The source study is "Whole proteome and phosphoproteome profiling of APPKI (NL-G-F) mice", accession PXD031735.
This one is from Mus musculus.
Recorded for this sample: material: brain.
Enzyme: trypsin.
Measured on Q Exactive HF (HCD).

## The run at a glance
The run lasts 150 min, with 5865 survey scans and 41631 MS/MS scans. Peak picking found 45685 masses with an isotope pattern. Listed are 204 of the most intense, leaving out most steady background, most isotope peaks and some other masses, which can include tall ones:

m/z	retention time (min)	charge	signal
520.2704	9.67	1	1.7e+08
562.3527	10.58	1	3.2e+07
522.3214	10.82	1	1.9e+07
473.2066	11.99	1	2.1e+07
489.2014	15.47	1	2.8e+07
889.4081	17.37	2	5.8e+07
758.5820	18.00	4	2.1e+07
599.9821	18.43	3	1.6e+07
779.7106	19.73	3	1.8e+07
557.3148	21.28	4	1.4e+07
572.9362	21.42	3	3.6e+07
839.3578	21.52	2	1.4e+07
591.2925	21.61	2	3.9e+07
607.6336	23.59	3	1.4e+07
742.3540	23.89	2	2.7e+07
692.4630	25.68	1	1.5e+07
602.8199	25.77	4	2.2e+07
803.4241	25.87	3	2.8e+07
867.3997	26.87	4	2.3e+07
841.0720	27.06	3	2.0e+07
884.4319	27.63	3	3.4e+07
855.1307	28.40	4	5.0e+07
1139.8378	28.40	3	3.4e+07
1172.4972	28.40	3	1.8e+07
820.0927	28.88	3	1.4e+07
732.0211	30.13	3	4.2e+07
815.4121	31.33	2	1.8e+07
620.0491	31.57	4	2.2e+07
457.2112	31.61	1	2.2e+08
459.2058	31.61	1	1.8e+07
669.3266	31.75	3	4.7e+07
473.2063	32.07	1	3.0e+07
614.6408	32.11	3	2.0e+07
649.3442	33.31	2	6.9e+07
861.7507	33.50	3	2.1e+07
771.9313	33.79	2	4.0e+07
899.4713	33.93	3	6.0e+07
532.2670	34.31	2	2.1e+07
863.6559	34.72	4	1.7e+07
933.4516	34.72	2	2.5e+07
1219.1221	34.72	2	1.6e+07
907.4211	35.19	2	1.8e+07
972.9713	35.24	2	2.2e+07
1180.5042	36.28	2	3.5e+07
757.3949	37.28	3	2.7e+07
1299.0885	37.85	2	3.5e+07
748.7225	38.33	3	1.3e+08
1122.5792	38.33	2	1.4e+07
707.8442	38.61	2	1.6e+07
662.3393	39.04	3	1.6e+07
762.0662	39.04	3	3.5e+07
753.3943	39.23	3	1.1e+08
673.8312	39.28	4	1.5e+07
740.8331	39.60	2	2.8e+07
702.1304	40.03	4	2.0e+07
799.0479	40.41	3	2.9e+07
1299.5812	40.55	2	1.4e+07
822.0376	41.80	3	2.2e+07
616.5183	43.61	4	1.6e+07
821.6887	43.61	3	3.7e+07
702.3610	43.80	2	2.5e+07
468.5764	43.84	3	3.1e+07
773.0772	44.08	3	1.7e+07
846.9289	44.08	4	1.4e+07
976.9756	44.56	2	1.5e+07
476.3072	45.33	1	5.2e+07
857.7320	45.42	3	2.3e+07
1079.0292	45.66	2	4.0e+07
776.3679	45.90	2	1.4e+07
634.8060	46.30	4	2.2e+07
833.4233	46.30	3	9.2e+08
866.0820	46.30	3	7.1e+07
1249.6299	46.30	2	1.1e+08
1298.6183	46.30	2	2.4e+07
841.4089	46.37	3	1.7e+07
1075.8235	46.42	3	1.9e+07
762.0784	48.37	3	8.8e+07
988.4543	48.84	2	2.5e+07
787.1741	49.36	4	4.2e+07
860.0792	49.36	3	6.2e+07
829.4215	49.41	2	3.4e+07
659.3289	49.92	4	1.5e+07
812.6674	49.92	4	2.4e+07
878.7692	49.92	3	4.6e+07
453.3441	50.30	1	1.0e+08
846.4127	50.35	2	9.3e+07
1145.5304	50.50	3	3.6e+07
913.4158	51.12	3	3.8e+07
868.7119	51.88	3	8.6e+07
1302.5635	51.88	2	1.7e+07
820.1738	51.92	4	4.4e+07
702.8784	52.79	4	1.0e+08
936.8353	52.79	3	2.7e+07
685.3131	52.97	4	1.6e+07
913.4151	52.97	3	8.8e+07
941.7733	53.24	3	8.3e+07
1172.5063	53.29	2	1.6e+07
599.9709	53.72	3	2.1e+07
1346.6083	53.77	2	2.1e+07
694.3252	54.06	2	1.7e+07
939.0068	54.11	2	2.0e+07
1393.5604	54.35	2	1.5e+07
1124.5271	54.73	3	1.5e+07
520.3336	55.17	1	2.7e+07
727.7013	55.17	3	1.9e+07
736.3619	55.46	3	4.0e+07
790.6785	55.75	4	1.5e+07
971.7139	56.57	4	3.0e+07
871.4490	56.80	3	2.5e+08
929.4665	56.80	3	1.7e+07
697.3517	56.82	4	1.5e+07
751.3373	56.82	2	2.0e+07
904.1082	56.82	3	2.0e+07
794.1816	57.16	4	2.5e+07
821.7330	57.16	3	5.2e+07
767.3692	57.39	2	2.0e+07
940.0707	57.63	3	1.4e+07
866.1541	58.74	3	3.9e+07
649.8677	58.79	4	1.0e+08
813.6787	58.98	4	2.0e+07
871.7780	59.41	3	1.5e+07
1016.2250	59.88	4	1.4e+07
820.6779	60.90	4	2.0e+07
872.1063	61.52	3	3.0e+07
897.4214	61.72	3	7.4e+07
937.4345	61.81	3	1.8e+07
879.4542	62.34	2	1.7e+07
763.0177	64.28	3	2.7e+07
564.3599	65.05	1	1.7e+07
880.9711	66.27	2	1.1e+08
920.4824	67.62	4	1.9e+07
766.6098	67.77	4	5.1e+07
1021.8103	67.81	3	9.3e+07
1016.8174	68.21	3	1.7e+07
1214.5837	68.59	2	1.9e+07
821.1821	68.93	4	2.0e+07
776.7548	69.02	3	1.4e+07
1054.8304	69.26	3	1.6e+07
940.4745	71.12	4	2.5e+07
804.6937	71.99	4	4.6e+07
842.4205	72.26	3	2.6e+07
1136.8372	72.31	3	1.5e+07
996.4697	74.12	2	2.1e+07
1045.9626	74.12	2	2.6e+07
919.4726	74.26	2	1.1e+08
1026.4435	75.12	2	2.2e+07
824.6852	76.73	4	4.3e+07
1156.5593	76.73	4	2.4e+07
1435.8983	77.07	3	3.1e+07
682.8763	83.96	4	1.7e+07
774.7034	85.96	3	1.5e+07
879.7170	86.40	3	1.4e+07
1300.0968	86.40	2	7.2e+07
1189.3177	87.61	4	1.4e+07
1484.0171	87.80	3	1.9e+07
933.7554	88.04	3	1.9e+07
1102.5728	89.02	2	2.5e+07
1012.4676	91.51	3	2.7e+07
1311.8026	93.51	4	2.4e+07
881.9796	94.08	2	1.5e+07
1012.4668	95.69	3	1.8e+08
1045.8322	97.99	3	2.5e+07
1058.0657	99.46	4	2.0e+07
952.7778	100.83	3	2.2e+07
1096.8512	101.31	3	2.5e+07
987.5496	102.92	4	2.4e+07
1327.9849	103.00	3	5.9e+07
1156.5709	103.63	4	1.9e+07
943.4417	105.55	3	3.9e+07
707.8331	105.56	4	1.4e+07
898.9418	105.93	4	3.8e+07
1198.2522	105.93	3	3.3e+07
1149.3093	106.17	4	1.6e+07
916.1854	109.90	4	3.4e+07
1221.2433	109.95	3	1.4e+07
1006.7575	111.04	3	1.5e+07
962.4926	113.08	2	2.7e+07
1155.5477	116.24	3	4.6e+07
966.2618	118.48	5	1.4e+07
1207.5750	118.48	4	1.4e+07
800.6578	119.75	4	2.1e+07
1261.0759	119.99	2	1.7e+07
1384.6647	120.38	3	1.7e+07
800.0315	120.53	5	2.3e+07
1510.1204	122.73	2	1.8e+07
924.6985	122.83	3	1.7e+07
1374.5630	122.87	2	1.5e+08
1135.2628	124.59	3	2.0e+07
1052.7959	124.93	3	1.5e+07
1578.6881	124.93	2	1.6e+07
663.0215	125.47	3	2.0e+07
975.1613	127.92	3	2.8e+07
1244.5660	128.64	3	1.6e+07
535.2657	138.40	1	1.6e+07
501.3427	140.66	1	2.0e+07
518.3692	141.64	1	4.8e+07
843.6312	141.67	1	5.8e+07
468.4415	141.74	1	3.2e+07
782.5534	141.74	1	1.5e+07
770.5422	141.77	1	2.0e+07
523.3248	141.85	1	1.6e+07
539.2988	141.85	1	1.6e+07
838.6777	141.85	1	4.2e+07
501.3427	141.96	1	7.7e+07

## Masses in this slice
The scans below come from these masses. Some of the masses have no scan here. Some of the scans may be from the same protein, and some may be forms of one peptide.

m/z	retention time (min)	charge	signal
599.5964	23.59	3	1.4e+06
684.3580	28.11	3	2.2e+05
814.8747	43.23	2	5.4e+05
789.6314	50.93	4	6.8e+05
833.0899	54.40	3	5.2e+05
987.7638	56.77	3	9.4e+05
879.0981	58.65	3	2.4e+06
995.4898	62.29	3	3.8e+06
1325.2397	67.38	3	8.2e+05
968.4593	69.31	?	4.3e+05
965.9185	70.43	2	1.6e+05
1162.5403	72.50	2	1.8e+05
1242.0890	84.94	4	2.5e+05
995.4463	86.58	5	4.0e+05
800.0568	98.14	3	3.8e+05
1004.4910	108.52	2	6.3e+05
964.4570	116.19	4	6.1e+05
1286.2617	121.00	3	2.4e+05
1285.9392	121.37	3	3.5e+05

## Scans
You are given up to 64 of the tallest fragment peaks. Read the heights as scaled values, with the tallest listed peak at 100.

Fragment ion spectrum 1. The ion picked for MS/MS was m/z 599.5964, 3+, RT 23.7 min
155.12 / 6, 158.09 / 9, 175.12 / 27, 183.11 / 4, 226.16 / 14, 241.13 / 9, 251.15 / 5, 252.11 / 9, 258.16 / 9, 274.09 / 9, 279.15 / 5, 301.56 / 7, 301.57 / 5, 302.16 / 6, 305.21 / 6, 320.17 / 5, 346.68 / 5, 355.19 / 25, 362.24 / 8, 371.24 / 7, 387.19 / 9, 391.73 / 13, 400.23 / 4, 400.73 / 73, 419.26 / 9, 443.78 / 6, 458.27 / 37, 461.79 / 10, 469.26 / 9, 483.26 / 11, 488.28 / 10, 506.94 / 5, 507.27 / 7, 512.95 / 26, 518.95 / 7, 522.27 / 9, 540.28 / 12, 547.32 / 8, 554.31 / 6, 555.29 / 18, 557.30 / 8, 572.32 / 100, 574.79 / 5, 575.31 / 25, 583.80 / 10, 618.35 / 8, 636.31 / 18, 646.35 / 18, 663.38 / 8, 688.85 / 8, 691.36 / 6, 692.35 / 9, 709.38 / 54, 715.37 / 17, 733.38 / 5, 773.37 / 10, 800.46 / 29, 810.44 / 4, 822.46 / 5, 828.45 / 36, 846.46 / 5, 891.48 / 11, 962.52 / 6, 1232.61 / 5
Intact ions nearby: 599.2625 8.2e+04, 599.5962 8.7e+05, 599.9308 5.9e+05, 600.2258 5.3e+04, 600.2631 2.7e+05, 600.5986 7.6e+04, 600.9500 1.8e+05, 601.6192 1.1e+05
Annotated peaks:
m/z 175.12: y1 +R
m/z 522.27: y4 +SLM[Oxidation]
m/z 636.31: y5 +N
m/z 773.37: y6 +H
m/z 387.19: y6^2
m/z 362.24: b1 +[TMTpro]-G
m/z 419.26: b2 +G
m/z 158.09: y1-17
m/z 258.16: y2-64
m/z 371.24: y3-64
m/z 458.27: y4-64
m/z 572.32: y5-64
m/z 709.38: y6-64
m/z 355.19: y6-64^2
m/z 822.46: y7-64
m/z 488.28: b3-98
m/z 575.31: b4-98
m/z 646.35: b5-98
m/z 305.21: cleaved tag
Sequence: [TMTpro]-GGS[Phospho]SAS[Phospho]LHNSLM[Oxidation]R
Estimated probability: 0.65
Alternative assignments: [TMTpro]-GGSS[Phospho]AS[Phospho]LHNSLM[Oxidation]R (prob. 0.35)
The doubt is over which residue is modified.

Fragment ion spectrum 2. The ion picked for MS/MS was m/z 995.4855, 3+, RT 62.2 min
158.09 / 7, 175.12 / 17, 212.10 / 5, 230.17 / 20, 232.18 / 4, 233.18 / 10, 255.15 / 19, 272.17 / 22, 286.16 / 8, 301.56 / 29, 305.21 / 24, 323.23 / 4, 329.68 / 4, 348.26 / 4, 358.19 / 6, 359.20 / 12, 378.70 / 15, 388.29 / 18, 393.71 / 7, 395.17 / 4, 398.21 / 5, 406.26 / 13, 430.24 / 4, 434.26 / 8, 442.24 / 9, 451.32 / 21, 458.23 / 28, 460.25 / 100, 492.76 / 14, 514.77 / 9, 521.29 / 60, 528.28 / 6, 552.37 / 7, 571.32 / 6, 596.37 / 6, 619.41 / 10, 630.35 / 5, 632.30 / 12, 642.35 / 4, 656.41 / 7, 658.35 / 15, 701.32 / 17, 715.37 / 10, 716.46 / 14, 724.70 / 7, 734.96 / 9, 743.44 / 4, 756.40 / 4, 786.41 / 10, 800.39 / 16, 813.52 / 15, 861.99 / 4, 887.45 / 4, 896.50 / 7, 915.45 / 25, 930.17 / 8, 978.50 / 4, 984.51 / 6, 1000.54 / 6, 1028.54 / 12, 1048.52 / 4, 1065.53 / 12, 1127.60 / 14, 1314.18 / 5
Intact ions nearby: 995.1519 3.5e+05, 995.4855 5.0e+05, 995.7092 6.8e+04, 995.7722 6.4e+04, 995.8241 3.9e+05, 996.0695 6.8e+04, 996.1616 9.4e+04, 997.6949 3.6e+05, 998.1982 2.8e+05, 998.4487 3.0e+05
Annotated peaks:
m/z 451.32: y1 +K[TMTpro]
m/z 619.41: y3 +AP
m/z 786.41: y4 +S[Phospho]
m/z 393.71: y4^2
m/z 887.45: y5 +T
m/z 984.51: y6 +P
m/z 492.76: y6^2
m/z 528.28: y7^2 +A
m/z 305.21: cleaved tag
Sequence: [TMTpro]-SSTWSMTAHATTYEAAPTS[Phospho]APK[TMTpro]
Estimated probability: 0.85
Alternative assignments: [TMTpro]-SSTWSMTAHATTYEAAPT[Phospho]SAPK[TMTpro] (prob. 0.05)
The doubt is over which residue is modified.

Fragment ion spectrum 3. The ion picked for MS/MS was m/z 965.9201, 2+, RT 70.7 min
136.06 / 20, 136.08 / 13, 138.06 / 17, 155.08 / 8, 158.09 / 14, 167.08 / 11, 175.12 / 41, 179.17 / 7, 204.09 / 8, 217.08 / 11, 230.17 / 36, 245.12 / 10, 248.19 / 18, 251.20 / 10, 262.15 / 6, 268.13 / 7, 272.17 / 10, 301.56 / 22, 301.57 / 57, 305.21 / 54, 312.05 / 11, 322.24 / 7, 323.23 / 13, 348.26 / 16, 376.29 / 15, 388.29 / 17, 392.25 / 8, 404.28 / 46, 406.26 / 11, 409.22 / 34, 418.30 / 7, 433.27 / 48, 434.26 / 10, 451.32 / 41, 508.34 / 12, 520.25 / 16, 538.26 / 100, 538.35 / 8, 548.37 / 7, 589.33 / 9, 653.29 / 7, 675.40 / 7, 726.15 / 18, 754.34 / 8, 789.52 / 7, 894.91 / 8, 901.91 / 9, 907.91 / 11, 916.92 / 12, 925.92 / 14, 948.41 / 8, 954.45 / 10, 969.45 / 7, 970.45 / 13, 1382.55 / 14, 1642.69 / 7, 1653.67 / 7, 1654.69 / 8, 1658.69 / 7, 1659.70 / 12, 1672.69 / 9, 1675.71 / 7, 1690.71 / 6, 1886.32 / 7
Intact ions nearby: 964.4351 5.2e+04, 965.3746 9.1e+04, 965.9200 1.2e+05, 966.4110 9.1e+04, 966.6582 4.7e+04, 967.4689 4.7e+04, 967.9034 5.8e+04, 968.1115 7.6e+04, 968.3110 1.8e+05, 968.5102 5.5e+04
Annotated peaks:
m/z 175.12: y1 +R
m/z 262.15: y2 +S
m/z 409.22: y3 +F
m/z 538.26: y4 +E
m/z 653.29: y5 +D
m/z 754.34: y6 +T
m/z 954.45: y8 +SI
m/z 433.27: b1 +[TMTpro]-Q
m/z 158.09: y1-17
m/z 245.12: y2-17
m/z 520.25: y4-18
m/z 589.33: b3-98
m/z 305.21: cleaved tag
Sequence: [TMTpro]-QSS[Phospho]C[Carbamidomethyl]ESITDEFSR selected as M+1
Estimated probability: 0.70
Alternative assignments: [TMTpro]-QS[Phospho]SC[Carbamidomethyl]ESITDEFSR selected as M+1 (prob. 0.30)
The doubt is over which residue is modified.

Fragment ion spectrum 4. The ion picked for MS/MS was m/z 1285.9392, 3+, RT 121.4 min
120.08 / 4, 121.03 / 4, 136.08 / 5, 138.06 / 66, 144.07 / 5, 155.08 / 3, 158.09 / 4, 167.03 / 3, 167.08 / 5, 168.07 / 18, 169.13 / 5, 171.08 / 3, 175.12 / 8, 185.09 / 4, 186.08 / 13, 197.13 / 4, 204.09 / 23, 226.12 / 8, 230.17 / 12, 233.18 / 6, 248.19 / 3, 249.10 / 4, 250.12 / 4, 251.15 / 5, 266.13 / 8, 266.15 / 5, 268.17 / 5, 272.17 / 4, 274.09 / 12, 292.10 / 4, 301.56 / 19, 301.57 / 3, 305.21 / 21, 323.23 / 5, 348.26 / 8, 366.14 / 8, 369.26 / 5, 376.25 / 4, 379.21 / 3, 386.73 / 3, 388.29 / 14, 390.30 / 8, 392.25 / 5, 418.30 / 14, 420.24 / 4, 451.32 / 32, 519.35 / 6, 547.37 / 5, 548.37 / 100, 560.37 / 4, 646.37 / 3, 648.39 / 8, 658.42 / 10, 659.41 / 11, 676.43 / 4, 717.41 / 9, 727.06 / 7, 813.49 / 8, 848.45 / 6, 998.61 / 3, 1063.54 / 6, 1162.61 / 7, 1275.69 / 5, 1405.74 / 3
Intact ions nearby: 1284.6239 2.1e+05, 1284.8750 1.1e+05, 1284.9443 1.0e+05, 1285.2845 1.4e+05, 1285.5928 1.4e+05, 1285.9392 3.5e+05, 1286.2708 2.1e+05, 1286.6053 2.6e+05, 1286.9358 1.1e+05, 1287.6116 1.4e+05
Annotated peaks:
m/z 451.32: y1 +K[TMTpro]
m/z 548.37: y2 +P
m/z 676.43: y3 +Q
m/z 813.49: y4 +H
m/z 418.30: b1 +[TMTpro]-L
m/z 519.35: b2 +T
m/z 648.39: b3 +E
m/z 658.42: y3-18
m/z 659.41: y3-17
m/z 717.41: b4-98
m/z 848.45: b5-98
m/z 390.30: a1
m/z 268.17: int. PVA
m/z 379.21: int. IHQ
m/z 646.37: int. PVAIHQ
m/z 305.21: cleaved tag
Sequence: [TMTpro]-LTES[Phospho]MT[Phospho]NVLEGDSM[Oxidation]DQDVESPVAIHQPK[TMTpro] selected as M+1
Estimated probability: 0.45
Alternative assignments: [TMTpro]-LTES[Phospho]M[Oxidation]TNVLEGDSMDQDVES[Phospho]PVAIHQPK[TMTpro] selected as M+1 (prob. 0.20); [TMTpro]-LTES[Phospho]M[Oxidation]TNVLEGDS[Phospho]MDQDVESPVAIHQPK[TMTpro] selected as M+1 (prob. 0.05); [TMTpro]-LTES[Phospho]M[Oxidation]T[Phospho]NVLEGDSMDQDVESPVAIHQPK[TMTpro] selected as M+1 (prob. 0.05)
The doubt is over which residue is modified.

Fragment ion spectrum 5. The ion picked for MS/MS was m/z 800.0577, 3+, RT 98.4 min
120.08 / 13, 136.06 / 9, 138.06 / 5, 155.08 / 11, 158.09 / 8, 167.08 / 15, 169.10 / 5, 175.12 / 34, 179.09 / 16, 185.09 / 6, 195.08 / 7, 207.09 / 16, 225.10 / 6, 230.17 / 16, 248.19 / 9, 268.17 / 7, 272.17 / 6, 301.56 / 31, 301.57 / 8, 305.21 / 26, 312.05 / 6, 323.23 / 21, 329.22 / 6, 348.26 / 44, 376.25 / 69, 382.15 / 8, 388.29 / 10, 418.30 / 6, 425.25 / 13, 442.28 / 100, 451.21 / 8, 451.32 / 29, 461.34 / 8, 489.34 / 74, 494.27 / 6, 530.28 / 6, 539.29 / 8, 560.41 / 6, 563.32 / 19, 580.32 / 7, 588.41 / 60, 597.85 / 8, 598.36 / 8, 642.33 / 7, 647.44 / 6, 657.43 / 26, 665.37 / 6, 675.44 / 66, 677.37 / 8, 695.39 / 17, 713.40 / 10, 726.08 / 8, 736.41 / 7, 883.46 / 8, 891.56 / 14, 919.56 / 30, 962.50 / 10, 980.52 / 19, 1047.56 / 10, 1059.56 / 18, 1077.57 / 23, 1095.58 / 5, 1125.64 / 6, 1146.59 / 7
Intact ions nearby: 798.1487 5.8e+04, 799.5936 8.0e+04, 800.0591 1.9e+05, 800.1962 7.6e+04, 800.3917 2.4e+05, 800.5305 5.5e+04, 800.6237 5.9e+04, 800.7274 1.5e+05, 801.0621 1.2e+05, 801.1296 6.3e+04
Annotated peaks:
m/z 175.12: y1 +R
m/z 442.28: y4 +PGI
m/z 713.40: y7 +PSS
m/z 376.25: b1 +[TMTpro]-A
m/z 489.34: b2 +I
m/z 588.41: b3 +V
m/z 675.44: b4 +S
m/z 919.56: b6 +PF
m/z 158.09: y1-17
m/z 425.25: y4-17
m/z 695.39: y7-18
m/z 883.46: y9-98
m/z 980.52: y10-98
m/z 1077.57: y11-98
m/z 539.29: y11-98^2
m/z 657.43: b4-18
m/z 1125.64: b8-98
m/z 563.32: b8-98^2
m/z 348.26: a1
m/z 461.34: a2
m/z 560.41: a3
m/z 647.44: a4
m/z 891.56: a6
m/z 155.08: int. PG
m/z 167.08: int. SP-18
m/z 185.09: int. SP
m/z 268.17: int. PGI
m/z 120.08: imm(F)
m/z 305.21: cleaved tag
Sequence: [TMTpro]-AIVSPFHS[Phospho]PPST[Phospho]PSSPGIR
Estimated probability: 0.50
Alternative assignments: [TMTpro]-AIVSPFHS[Phospho]PPSTPSS[Phospho]PGIR (prob. 0.25); [TMTpro]-AIVSPFHS[Phospho]PPS[Phospho]TPSSPGIR (prob. 0.15); [TMTpro]-AIVSPFHS[Phospho]PPSTPS[Phospho]SPGIR (prob. 0.05)
The doubt is over which residue is modified.

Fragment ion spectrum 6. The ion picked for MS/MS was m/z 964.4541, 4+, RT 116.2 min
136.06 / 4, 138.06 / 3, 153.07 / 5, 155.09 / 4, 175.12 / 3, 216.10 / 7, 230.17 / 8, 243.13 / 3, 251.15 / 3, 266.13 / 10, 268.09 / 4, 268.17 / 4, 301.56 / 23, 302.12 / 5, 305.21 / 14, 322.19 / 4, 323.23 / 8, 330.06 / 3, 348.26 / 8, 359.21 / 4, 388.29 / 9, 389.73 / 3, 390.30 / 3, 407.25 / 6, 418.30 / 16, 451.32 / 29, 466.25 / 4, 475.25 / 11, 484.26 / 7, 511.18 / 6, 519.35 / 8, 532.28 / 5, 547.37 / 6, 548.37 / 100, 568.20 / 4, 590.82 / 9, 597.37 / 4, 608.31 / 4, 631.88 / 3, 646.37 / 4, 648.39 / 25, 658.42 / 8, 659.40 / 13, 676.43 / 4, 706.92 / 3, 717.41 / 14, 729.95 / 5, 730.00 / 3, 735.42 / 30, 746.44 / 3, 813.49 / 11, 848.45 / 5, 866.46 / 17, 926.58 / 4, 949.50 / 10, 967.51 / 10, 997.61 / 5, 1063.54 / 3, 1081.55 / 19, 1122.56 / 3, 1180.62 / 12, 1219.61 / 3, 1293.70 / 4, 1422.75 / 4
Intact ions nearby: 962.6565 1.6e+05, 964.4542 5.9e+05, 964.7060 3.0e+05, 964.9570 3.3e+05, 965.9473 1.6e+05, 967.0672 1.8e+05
Annotated peaks:
m/z 451.32: y1 +K[TMTpro]
m/z 548.37: y2 +P
m/z 676.43: y3 +Q
m/z 813.49: y4 +H
m/z 407.25: y4^2
m/z 926.58: y5 +I
m/z 997.61: y6 +A
m/z 597.37: y8^2 +PV
m/z 418.30: b1 +[TMTpro]-L
m/z 519.35: b2 +T
m/z 648.39: b3 +E
m/z 735.42: b4 +S
m/z 866.46: b5 +M
m/z 967.51: b6 +T
m/z 1081.55: b7 +N
m/z 1180.62: b8 +V
m/z 1293.70: b9 +L
m/z 1422.75: b10 +E
m/z 658.42: y3-18
m/z 659.40: y3-17
m/z 631.88: y9-98^2
m/z 717.41: b4-18
m/z 848.45: b5-18
m/z 949.50: b6-18
m/z 1063.54: b7-18
m/z 390.30: a1
m/z 216.10: int. TN
m/z 243.13: int. LE
m/z 251.15: int. IH
m/z 266.13: int. HQ
m/z 268.17: int. PVA
m/z 322.19: int. AIH
m/z 646.37: int. PVAIHQ
m/z 305.21: cleaved tag
Sequence: [TMTpro]-LTESMTNVLEGDS[Phospho]M[Oxidation]DQDVES[Phospho]PVAIHQPK[TMTpro]
Estimated probability: 0.99
Alternative assignments: none found

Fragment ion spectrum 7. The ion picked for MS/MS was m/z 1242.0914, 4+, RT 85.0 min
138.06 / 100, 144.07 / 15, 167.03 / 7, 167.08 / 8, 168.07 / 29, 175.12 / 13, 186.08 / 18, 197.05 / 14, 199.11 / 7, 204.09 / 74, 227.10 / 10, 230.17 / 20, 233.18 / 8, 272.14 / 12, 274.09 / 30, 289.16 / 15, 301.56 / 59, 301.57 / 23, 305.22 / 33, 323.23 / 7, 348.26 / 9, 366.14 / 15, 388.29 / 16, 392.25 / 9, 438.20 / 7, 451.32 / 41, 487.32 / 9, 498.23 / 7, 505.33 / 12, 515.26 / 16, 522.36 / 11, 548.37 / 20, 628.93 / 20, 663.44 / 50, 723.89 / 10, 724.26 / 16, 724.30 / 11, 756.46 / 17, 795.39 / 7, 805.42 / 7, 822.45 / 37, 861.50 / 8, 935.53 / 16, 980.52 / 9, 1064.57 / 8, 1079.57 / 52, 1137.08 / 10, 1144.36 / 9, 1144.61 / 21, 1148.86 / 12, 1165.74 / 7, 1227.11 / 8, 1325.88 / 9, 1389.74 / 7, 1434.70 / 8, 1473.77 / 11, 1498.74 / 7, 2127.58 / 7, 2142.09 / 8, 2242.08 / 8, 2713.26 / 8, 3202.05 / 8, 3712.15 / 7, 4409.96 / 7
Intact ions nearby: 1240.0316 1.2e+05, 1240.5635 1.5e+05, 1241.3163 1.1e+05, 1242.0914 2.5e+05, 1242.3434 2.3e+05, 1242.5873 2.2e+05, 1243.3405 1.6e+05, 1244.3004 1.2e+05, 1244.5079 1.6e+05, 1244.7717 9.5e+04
Annotated peaks:
m/z 175.12: y1 +R
m/z 289.16: y2 +N
m/z 515.26: y4 +PE
m/z 822.45: y7 +PPI
m/z 935.53: y8 +I
m/z 1064.57: y9 +E
m/z 723.89: y12^2 +RPE
m/z 1079.57: y19^2
m/z 1137.08: y20^2 +D
m/z 392.25: b1 +[TMTpro]-S
m/z 628.93: b3^2 +K[TMTpro]K[TMTpro]
m/z 272.14: y2-17
m/z 498.23: y4-17
m/z 805.42: y7-17
m/z 1325.88: b4-98
m/z 663.44: b4-98^2
m/z 305.22: cleaved tag
Sequence: [TMTpro]-SK[TMTpro]K[TMTpro]S[Phospho]PS[Phospho]S[Phospho]ES[Phospho]EAENVDAQPQSTVRPEEIPPIPENR
Estimated probability: 0.85
Alternative assignments: none found

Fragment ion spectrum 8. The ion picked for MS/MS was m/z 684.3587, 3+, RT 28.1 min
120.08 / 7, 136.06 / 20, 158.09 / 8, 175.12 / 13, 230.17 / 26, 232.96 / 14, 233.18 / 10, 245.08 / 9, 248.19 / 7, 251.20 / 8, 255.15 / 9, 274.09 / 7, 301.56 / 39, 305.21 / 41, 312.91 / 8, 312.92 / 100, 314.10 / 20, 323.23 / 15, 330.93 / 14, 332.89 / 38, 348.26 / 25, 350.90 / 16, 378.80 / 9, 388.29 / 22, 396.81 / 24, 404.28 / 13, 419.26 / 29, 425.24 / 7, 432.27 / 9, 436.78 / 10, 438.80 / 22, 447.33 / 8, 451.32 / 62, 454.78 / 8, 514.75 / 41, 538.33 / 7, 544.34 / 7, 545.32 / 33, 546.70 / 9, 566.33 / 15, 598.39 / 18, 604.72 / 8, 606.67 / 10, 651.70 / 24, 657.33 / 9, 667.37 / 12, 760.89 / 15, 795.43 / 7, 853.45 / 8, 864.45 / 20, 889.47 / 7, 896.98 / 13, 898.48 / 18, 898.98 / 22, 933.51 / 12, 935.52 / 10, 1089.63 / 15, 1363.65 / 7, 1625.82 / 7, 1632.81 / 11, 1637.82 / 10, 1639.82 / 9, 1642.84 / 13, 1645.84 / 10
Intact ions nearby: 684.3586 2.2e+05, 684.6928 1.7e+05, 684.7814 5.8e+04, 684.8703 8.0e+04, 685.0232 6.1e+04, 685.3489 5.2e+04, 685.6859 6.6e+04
Annotated peaks:
m/z 451.32: y1 +K[TMTpro]
m/z 432.27: y4^2 +QQR
m/z 1089.63: y6 +PE
m/z 545.32: y6^2
m/z 1632.81: y10
m/z 419.26: b1 +[TMTpro]-N
m/z 566.33: b2 +F
m/z 667.37: b3 +T
m/z 795.43: b4 +Q
m/z 864.45: b5-98
m/z 538.33: a2
m/z 651.70: precursor-98^3
m/z 120.08: imm(F)
m/z 305.21: cleaved tag
Sequence: [TMTpro]-NFTQS[Phospho]PEQQRK[TMTpro]
Estimated probability: 0.99
Alternative assignments: none found

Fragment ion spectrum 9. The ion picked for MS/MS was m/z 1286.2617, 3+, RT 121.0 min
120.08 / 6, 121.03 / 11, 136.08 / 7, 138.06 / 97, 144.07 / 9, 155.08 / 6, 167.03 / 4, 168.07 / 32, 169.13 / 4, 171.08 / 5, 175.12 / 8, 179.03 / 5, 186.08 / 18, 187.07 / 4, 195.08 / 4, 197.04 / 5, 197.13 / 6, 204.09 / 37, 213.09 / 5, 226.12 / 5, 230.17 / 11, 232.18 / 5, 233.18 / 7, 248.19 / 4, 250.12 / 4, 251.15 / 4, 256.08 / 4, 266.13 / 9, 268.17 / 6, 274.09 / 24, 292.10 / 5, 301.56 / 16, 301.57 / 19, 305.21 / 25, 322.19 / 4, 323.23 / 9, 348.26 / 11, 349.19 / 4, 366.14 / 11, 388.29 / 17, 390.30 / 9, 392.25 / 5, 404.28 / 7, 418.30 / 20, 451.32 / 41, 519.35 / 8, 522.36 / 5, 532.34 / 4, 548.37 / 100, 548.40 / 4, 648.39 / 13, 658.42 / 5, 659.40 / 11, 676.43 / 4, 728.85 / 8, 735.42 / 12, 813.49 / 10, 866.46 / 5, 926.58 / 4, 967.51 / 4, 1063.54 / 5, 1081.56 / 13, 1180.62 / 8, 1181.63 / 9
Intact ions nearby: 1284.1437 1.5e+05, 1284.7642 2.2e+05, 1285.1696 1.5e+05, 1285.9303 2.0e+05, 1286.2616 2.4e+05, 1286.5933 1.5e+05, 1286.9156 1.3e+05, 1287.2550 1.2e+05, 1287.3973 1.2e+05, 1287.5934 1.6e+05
Annotated peaks:
m/z 451.32: y1 +K[TMTpro]
m/z 548.37: y2 +P
m/z 676.43: y3 +Q
m/z 813.49: y4 +H
m/z 926.58: y5 +I
m/z 418.30: b1 +[TMTpro]-L
m/z 519.35: b2 +T
m/z 648.39: b3 +E
m/z 735.42: b4 +S
m/z 866.46: b5 +M
m/z 967.51: b6 +T
m/z 1081.56: b7 +N
m/z 1180.62: b8 +V
m/z 658.42: y3-18
m/z 659.40: y3-17
m/z 1063.54: b7-18
m/z 390.30: a1
m/z 268.17: int. PVA
m/z 322.19: int. AIH
m/z 305.21: cleaved tag
m/z 1181.63: b8 M+1
Sequence: [TMTpro]-LTESMTNVLEGDS[Phospho]M[Oxidation]DQDVES[Phospho]PVAIHQPK[TMTpro] selected as M+2
Estimated probability: 0.45
Alternative assignments: [TMTpro]-LTESMTNVLEGDS[Phospho]M[Oxidation]DQ[Deamidated]DVES[Phospho]PVAIHQPK[TMTpro] selected as M+1 (prob. 0.45)
The 1 Da shift has two readings: isotope or deamidation.

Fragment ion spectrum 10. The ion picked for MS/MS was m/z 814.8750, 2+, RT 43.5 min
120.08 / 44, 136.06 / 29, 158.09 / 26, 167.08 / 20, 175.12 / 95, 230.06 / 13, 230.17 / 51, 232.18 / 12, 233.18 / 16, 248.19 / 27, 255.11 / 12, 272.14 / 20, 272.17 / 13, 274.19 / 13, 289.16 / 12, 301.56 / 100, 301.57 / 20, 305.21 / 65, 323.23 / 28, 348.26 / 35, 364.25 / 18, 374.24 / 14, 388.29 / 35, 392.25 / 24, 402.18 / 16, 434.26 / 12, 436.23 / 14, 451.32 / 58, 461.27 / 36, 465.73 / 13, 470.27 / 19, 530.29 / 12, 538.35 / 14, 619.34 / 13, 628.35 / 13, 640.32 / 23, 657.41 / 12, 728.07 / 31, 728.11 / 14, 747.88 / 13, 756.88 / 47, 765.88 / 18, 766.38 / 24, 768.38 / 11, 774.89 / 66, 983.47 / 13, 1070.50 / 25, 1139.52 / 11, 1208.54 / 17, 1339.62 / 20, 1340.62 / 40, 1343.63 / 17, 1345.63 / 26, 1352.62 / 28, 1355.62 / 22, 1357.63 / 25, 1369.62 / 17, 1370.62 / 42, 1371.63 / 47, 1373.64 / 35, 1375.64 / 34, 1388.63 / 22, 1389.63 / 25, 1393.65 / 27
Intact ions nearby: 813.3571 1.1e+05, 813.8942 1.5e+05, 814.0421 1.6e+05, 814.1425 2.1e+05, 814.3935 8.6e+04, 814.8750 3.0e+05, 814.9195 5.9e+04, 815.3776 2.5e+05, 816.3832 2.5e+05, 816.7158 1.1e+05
Annotated peaks:
m/z 175.12: y1 +R
m/z 289.16: y2 +N
m/z 436.23: y3 +F
m/z 640.32: y5 +GF
m/z 768.38: y6 +Q
m/z 983.47: y8 +SQ
m/z 1070.50: y9 +S
m/z 392.25: b1 +[TMTpro]-S
m/z 158.09: y1-17
m/z 272.14: y2-17
m/z 1139.52: y10-98
m/z 461.27: b2-98
m/z 364.25: a1
m/z 765.88: precursor-98^2
m/z 120.08: imm(F)
m/z 305.21: cleaved tag
m/z 766.38: precursor-98^2 M+1
Sequence: [TMTpro]-SS[Phospho]SSQQGFFNR
Estimated probability: 0.95
Alternative assignments: none found

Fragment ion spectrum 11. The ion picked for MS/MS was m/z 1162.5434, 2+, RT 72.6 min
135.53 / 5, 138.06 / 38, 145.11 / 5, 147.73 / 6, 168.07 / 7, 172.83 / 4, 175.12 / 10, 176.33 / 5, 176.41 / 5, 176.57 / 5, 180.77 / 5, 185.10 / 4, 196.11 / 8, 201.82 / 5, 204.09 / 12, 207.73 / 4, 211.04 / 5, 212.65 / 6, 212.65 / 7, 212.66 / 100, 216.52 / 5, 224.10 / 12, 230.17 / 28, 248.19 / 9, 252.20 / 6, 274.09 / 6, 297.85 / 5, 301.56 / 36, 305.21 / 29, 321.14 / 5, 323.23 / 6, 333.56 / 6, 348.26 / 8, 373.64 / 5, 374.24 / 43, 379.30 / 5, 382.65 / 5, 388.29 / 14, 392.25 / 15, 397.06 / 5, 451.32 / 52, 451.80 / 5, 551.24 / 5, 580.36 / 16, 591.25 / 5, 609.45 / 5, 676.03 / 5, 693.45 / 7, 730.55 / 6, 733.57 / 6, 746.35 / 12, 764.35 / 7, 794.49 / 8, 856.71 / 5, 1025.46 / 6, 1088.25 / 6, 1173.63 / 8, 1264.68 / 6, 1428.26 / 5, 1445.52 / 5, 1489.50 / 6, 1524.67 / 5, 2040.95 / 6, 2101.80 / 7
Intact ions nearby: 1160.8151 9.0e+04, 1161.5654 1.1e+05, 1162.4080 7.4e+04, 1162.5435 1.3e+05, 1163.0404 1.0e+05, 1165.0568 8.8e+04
Annotated peaks:
m/z 451.32: y1 +K[TMTpro]
m/z 580.36: y2 +E
m/z 693.45: y3 +I
m/z 794.49: y4 +T
m/z 1173.63: y7 +SYE
m/z 392.25: b1 +[TMTpro]-S
m/z 764.35: b4 +PC[Carbamidomethyl]D
m/z 746.35: b4-18
m/z 305.21: cleaved tag
Sequence: [TMTpro]-SPC[Carbamidomethyl]DS[Phospho]GYSYETIEK[TMTpro]
Estimated probability: 0.75
Alternative assignments: [TMTpro]-SPC[Carbamidomethyl]DSGY[Phospho]SYETIEK[TMTpro] (prob. 0.10); [TMTpro]-S[Phospho]PC[Carbamidomethyl]DSGYSYETIEK[TMTpro] (prob. 0.10)
The doubt is over which residue is modified.

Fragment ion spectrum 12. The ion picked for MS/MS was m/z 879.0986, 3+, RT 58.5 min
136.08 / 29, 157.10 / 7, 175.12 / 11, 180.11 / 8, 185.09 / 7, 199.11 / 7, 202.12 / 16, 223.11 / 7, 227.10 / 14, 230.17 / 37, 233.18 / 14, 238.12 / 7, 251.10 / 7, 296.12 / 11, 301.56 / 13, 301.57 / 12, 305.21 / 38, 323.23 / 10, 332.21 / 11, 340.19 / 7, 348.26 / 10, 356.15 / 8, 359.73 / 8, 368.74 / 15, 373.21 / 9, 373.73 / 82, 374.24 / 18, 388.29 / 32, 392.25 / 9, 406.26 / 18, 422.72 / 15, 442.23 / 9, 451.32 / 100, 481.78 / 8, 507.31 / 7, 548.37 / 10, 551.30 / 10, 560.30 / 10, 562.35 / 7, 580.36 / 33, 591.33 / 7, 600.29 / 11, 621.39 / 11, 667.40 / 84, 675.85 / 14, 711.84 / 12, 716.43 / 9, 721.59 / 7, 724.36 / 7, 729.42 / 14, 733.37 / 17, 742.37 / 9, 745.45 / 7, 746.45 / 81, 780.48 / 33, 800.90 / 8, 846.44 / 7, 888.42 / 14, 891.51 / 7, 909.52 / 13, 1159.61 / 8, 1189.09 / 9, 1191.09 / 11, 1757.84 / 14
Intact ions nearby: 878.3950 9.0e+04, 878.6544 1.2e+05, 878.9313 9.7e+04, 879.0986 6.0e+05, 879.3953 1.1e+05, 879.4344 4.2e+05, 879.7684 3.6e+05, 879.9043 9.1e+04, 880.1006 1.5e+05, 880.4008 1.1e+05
Annotated peaks:
m/z 451.32: y1 +K[TMTpro]
m/z 580.36: y2 +E
m/z 667.40: y3 +S
m/z 780.48: y4 +I
m/z 909.52: y5 +E
m/z 1159.61: y7 +SY
m/z 406.26: b1 +[TMTpro]-T
m/z 507.31: b2 +T
m/z 332.21: b3^2 +R
m/z 422.72: b4^2 +T[Phospho]
m/z 600.29: b7^2 +PEE
m/z 562.35: y2-18
m/z 891.51: y5-18
m/z 746.45: b4-98
m/z 373.73: b4-98^2
m/z 551.30: b7-98^2
m/z 733.37: b11-98^2
m/z 1757.84: b13-98
m/z 846.44: precursor-98^3
m/z 199.11: int. PE-28
m/z 223.11: int. YS-28
m/z 227.10: int. PE
m/z 251.10: int. YS
m/z 356.15: int. PEE
m/z 136.08: imm(Y)
m/z 305.21: cleaved tag
Sequence: [TMTpro]-TTRT[Phospho]PEEGGYSYEISEK[TMTpro]
Estimated probability: 0.99
Alternative assignments: none found

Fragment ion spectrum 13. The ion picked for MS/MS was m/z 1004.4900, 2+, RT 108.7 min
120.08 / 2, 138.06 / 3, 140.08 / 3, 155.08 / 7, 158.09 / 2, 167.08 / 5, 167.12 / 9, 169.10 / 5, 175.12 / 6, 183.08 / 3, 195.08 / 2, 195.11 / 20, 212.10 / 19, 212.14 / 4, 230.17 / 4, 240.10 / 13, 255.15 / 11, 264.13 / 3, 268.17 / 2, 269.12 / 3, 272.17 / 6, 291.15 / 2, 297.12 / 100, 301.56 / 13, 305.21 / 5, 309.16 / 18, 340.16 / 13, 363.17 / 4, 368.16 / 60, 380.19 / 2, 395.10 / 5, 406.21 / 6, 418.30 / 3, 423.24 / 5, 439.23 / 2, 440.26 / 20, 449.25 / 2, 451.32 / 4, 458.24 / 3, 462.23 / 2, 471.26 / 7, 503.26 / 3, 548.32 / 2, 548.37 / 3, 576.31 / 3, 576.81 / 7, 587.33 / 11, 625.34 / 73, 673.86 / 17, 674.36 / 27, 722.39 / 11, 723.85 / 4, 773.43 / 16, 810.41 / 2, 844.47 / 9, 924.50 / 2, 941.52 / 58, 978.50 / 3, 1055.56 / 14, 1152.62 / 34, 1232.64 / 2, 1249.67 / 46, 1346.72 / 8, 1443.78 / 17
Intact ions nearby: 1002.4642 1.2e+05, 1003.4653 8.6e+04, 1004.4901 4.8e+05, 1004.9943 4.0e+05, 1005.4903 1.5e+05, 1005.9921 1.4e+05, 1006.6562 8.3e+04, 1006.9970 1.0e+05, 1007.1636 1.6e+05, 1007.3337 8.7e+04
Annotated peaks:
m/z 175.12: y1 +R
m/z 272.17: y2 +P
m/z 440.26: y4 +PA
m/z 587.33: y5 +F
m/z 674.36: y6 +S
m/z 773.43: y7 +V
m/z 844.47: y8 +A
m/z 941.52: y9 +P
m/z 1055.56: y10 +N
m/z 1152.62: y11 +P
m/z 576.81: y11^2
m/z 1249.67: y12 +P
m/z 625.34: y12^2
m/z 1346.72: y13 +P
m/z 673.86: y13^2
m/z 1443.78: y14 +P
m/z 722.39: y14^2
m/z 395.10: b4
m/z 158.09: y1-17
m/z 255.15: y2-17
m/z 423.24: y4-17
m/z 924.50: y9-17
m/z 1232.64: y12-17
m/z 183.08: b2-98
m/z 240.10: b3-98
m/z 297.12: b4-98
m/z 368.16: b5-98
m/z 167.12: int. PP-28
m/z 169.10: int. PA
m/z 195.11: int. PP
m/z 212.10: int. PN
m/z 268.17: int. AVP
m/z 309.16: int. PPN
m/z 380.19: int. PNPA
m/z 406.21: int. PPPN
m/z 503.26: int. PPPPN
m/z 576.31: int. PPNPAV
m/z 120.08: imm(F)
Sequence: [Acetyl]-S[Phospho]AGGAVPPPPNPAVSFPAPR
Estimated probability: 0.99
Alternative assignments: none found

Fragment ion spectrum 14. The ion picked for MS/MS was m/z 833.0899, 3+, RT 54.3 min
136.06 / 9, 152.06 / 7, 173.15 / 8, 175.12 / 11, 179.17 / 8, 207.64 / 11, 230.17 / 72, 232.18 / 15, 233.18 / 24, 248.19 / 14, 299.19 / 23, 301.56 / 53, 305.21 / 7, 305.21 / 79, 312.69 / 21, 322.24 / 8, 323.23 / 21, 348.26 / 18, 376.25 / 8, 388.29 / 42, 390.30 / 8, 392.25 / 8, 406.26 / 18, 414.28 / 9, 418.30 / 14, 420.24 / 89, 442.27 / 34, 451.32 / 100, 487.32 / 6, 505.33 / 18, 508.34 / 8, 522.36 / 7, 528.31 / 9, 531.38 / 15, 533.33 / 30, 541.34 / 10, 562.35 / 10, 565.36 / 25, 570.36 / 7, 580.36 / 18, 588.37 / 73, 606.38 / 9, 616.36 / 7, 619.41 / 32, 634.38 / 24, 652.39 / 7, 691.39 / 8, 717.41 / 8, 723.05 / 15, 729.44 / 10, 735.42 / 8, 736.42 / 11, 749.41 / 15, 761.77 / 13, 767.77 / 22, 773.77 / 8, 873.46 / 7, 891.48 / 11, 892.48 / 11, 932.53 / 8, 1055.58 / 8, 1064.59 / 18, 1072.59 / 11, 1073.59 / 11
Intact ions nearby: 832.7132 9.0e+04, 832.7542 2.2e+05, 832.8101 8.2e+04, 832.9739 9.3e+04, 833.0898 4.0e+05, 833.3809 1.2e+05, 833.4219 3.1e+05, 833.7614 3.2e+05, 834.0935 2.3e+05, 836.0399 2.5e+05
Annotated peaks:
m/z 451.32: y1 +K[TMTpro]
m/z 508.34: y2 +G
m/z 565.36: y3 +G
m/z 420.24: b1 +[TMTpro]-D
m/z 533.33: b2 +L
m/z 634.38: b3 +T
m/z 735.42: b4 +T
m/z 749.41: y5-98
m/z 616.36: b3-18
m/z 717.41: b4-18
m/z 891.48: b6-98
m/z 392.25: a1
m/z 505.33: a2
m/z 606.38: a3
m/z 305.21: cleaved tag
m/z 736.42: b4 M+1
m/z 892.48: b6-98 M+1
Sequence: [TMTpro]-DLTTS[Phospho]SVEK[TMTpro]DS[Phospho]GGK[TMTpro] selected as M+1
Estimated probability: 0.35
Alternative assignments: [TMTpro]-DLTTSS[Phospho]VEK[TMTpro]DS[Phospho]GGK[TMTpro] selected as M+1 (prob. 0.25); [TMTpro]-DLTTS[Phospho]S[Phospho]VEK[TMTpro]DSGGK[TMTpro] selected as M+1 (prob. 0.20); [TMTpro]-DLT[Phospho]TSSVEK[TMTpro]DS[Phospho]GGK[TMTpro] selected as M+1 (prob. 0.10)
The doubt is over which residue is modified.

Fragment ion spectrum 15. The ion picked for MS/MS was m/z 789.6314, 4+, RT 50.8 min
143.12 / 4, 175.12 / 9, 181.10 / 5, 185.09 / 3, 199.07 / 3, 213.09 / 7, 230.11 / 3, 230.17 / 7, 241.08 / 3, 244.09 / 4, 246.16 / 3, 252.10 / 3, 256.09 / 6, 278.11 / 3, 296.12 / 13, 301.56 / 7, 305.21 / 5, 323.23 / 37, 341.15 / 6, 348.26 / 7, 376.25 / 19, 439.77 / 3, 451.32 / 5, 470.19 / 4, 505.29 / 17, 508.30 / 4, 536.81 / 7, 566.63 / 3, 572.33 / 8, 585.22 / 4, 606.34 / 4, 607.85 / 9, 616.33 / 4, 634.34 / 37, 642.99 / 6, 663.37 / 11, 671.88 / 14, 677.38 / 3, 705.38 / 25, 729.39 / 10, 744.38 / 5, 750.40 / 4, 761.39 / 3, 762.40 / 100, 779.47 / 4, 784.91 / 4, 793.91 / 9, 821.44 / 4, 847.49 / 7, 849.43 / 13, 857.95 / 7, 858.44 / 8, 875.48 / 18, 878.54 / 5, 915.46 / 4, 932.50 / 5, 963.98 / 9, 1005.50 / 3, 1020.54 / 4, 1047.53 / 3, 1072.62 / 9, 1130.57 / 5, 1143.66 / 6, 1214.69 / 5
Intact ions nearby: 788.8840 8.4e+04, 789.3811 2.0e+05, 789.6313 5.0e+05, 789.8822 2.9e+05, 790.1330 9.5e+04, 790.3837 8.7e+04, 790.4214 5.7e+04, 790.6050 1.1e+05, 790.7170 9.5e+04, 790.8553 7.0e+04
Annotated peaks:
m/z 175.12: y1 +R
m/z 1143.66: b7
m/z 572.33: b7^2
m/z 1214.69: b8 +A
m/z 607.85: b8^2
m/z 671.88: b9^2 +Q
m/z 858.44: b13^2
m/z 663.37: b9-17^2
m/z 305.21: cleaved tag
Sequence: [TMTpro]-GSRYYVLAQGGMQVEPY[Phospho]YPRS[Phospho]LR selected as M+1
Estimated probability: 0.25
Alternative assignments: [TMTpro]-GSRYYVLAQGGMQVEPYY[Phospho]PRS[Phospho]LR selected as M+1 (prob. 0.15); [TMTpro]-GSRYYVLAQGGMQVEPY[Phospho]Y[Phospho]PRSLR selected as M+1 (prob. 0.10)
The doubt is over which residue is modified.

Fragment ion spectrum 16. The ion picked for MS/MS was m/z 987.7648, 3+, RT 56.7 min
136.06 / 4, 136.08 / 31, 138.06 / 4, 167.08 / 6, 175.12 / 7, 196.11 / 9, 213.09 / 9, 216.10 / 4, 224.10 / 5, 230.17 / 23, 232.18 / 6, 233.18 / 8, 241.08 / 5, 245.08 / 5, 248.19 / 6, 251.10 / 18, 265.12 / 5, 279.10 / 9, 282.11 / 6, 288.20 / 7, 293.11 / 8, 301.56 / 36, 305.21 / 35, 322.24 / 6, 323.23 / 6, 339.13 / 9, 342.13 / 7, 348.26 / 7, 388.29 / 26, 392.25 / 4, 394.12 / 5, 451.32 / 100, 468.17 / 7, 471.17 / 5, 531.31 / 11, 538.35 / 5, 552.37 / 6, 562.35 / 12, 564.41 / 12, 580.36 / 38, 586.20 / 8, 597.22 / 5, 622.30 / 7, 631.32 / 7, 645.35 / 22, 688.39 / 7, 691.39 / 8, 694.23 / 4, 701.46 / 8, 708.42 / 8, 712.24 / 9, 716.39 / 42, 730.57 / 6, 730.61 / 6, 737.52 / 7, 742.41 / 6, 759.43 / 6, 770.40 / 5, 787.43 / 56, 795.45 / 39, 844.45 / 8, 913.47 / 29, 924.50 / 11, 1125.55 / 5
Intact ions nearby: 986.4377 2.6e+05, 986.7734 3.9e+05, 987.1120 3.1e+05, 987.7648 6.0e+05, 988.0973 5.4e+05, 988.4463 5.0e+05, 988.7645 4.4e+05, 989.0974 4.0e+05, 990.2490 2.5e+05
Annotated peaks:
m/z 451.32: y1 +K[TMTpro]
m/z 580.36: y2 +E
m/z 708.42: y3 +Q
m/z 795.45: y4 +S
m/z 924.50: y5 +E
m/z 531.31: b2 +[TMTpro]-PE
m/z 645.35: b3 +N
m/z 716.39: b4 +A
m/z 787.43: b5 +A
m/z 844.45: b6 +G
m/z 562.35: y2-18
m/z 691.39: y3-17
m/z 770.40: b5-17
m/z 913.47: b7-98
m/z 1125.55: b9-98
m/z 688.39: a4
m/z 759.43: a5
m/z 213.09: int. PD
m/z 216.10: int. SQ
m/z 245.08: int. DE
m/z 251.10: int. DY-28
m/z 265.12: int. YE-28
m/z 279.10: int. DY
m/z 293.11: int. YE
m/z 342.13: int. PDE
m/z 394.12: int. DYD
m/z 471.17: int. PDEE
m/z 586.20: int. PDEED
m/z 136.08: imm(Y)
m/z 305.21: cleaved tag
Sequence: [TMTpro]-PENAAGS[Phospho]PDEEDYDYESQEK[TMTpro]
Estimated probability: 0.98
Alternative assignments: none found

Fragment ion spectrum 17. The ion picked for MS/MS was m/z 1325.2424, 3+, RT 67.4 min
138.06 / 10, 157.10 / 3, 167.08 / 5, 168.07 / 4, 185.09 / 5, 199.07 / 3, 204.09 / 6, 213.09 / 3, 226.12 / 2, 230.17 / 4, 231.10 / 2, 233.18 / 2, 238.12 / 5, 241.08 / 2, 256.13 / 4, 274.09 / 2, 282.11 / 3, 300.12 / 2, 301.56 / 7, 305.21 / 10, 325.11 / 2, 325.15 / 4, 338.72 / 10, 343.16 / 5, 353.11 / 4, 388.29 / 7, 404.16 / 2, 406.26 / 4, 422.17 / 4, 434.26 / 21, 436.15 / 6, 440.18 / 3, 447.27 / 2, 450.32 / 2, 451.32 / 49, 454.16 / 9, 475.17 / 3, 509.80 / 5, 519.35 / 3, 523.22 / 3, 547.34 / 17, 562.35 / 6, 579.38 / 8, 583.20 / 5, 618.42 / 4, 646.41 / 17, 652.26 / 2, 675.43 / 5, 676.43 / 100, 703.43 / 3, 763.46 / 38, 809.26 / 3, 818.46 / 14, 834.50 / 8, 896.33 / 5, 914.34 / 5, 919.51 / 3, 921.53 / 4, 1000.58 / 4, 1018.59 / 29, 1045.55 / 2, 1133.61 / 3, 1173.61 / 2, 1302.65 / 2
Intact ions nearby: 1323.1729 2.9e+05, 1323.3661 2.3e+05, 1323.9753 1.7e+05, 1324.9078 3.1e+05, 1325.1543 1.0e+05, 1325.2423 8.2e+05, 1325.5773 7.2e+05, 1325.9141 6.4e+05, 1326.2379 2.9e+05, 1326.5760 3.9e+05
Annotated peaks:
m/z 451.32: y1 +K[TMTpro]
m/z 579.38: y2 +Q
m/z 676.43: y3 +P
m/z 338.72: y3^2
m/z 763.46: y4 +S
m/z 834.50: y5 +A
m/z 921.53: y6 +S
m/z 1018.59: y7 +P
m/z 509.80: y7^2
m/z 1133.61: y8 +D
m/z 434.26: b1 +[TMTpro]-E
m/z 547.34: b2 +L
m/z 646.41: b3 +V
m/z 703.43: b4 +G
m/z 818.46: b5 +D
m/z 919.51: b6 +T
m/z 562.35: y2-17
m/z 1000.58: y7-18
m/z 1045.55: b8-98
m/z 1173.61: b9-98
m/z 1302.65: b10-98
m/z 406.26: a1
m/z 519.35: a2
m/z 618.42: a3
m/z 157.10: int. VG
m/z 167.08: int. PS-18
m/z 185.09: int. PS
m/z 213.09: int. DP
m/z 226.12: int. QP
m/z 238.12: int. PSA-18
m/z 256.13: int. PSA
m/z 282.11: int. DPS-18
m/z 300.12: int. DPS
m/z 343.16: int. PSAS
m/z 305.21: cleaved tag
Sequence: [TMTpro]-ELVGDTGS[Phospho]QEGDNEQPSGSET[Phospho]EEDPSASPQK[TMTpro] selected as M+1
Estimated probability: 0.25
Alternative assignments: [TMTpro]-ELVGDTGS[Phospho]QEGDNEQPSGS[Phospho]ETEEDPSASPQK[TMTpro] selected as M+1 (prob. 0.25); [TMTpro]-ELVGDTGS[Phospho]QEGDNEQPS[Phospho]GSETEEDPSASPQK[TMTpro] selected as M+1 (prob. 0.25)
The doubt is over which residue is modified.

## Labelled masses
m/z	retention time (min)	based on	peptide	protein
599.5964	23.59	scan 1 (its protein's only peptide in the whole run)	[TMTpro]-GGS[Phospho]SAS[Phospho]LHNSLM[Oxidation]R (site uncertain)	Slc24a2 (rests on one peptide)
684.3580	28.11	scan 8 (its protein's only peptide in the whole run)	[TMTpro]-NFTQS[Phospho]PEQQRK[TMTpro]	Tamalin (rests on one peptide)
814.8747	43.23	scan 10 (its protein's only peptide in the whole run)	[TMTpro]-SS[Phospho]SSQQGFFNR	Fam241b (rests on one peptide)
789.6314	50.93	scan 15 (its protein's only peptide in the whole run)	[TMTpro]-GSRYYVLAQGGMQVEPY[Phospho]YPRS[Phospho]LR selected as M+1 (only a guess)	Mmp28, if the peptide is right (rests on one peptide)
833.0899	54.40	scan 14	[TMTpro]-DLTTS[Phospho]SVEK[TMTpro]DS[Phospho]GGK[TMTpro] selected as M+1 (site uncertain)	Map1b
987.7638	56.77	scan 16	[TMTpro]-PENAAGS[Phospho]PDEEDYDYESQEK[TMTpro]	Map1b
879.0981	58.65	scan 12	[TMTpro]-TTRT[Phospho]PEEGGYSYEISEK[TMTpro]	Map1b
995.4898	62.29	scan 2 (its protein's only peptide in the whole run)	[TMTpro]-SSTWSMTAHATTYEAAPTS[Phospho]APK[TMTpro] (site uncertain)	Dcc (rests on one peptide)
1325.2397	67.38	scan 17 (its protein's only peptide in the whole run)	[TMTpro]-ELVGDTGS[Phospho]QEGDNEQPSGSET[Phospho]EEDPSASPQK[TMTpro] selected as M+1 (only a guess)	Smim13, if the peptide is right (rests on one peptide)
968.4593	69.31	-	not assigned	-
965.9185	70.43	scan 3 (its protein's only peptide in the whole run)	[TMTpro]-QSS[Phospho]C[Carbamidomethyl]ESITDEFSR selected as M+1 (site uncertain)	Sphkap (rests on one peptide)
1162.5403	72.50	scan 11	[TMTpro]-SPC[Carbamidomethyl]DS[Phospho]GYSYETIEK[TMTpro] (site uncertain)	Map1b
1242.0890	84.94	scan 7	[TMTpro]-SK[TMTpro]K[TMTpro]S[Phospho]PS[Phospho]S[Phospho]ES[Phospho]EAENVDAQPQSTVRPEEIPPIPENR	Ppig
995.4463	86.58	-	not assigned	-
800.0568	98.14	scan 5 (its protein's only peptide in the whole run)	[TMTpro]-AIVSPFHS[Phospho]PPST[Phospho]PSSPGIR (site uncertain)	Rcsd1 (rests on one peptide)
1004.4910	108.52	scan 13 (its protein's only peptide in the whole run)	[Acetyl]-S[Phospho]AGGAVPPPPNPAVSFPAPR	Mal2 (rests on one peptide)
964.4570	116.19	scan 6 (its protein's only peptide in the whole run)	[TMTpro]-LTESMTNVLEGDS[Phospho]M[Oxidation]DQDVES[Phospho]PVAIHQPK[TMTpro]	Kcnj6 (rests on one peptide)
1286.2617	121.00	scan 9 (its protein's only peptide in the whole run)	[TMTpro]-LTESMTNVLEGDS[Phospho]M[Oxidation]DQDVES[Phospho]PVAIHQPK[TMTpro] selected as M+2 (uncertain)	Kcnj6 (rests on one peptide)
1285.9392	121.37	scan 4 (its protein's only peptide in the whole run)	[TMTpro]-LTES[Phospho]MT[Phospho]NVLEGDSM[Oxidation]DQDVESPVAIHQPK[TMTpro] selected as M+1 (only a guess)	Kcnj6, if the peptide is right (rests on one peptide)

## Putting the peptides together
- Scans 11, 12, 14 and 16: 4 peptides of Microtubule-associated protein 1B (Map1b, P14873). These scans cover residues 1846-1859, 1871-1890, 1911-1924 and 1942-1958 of its 2464 residues.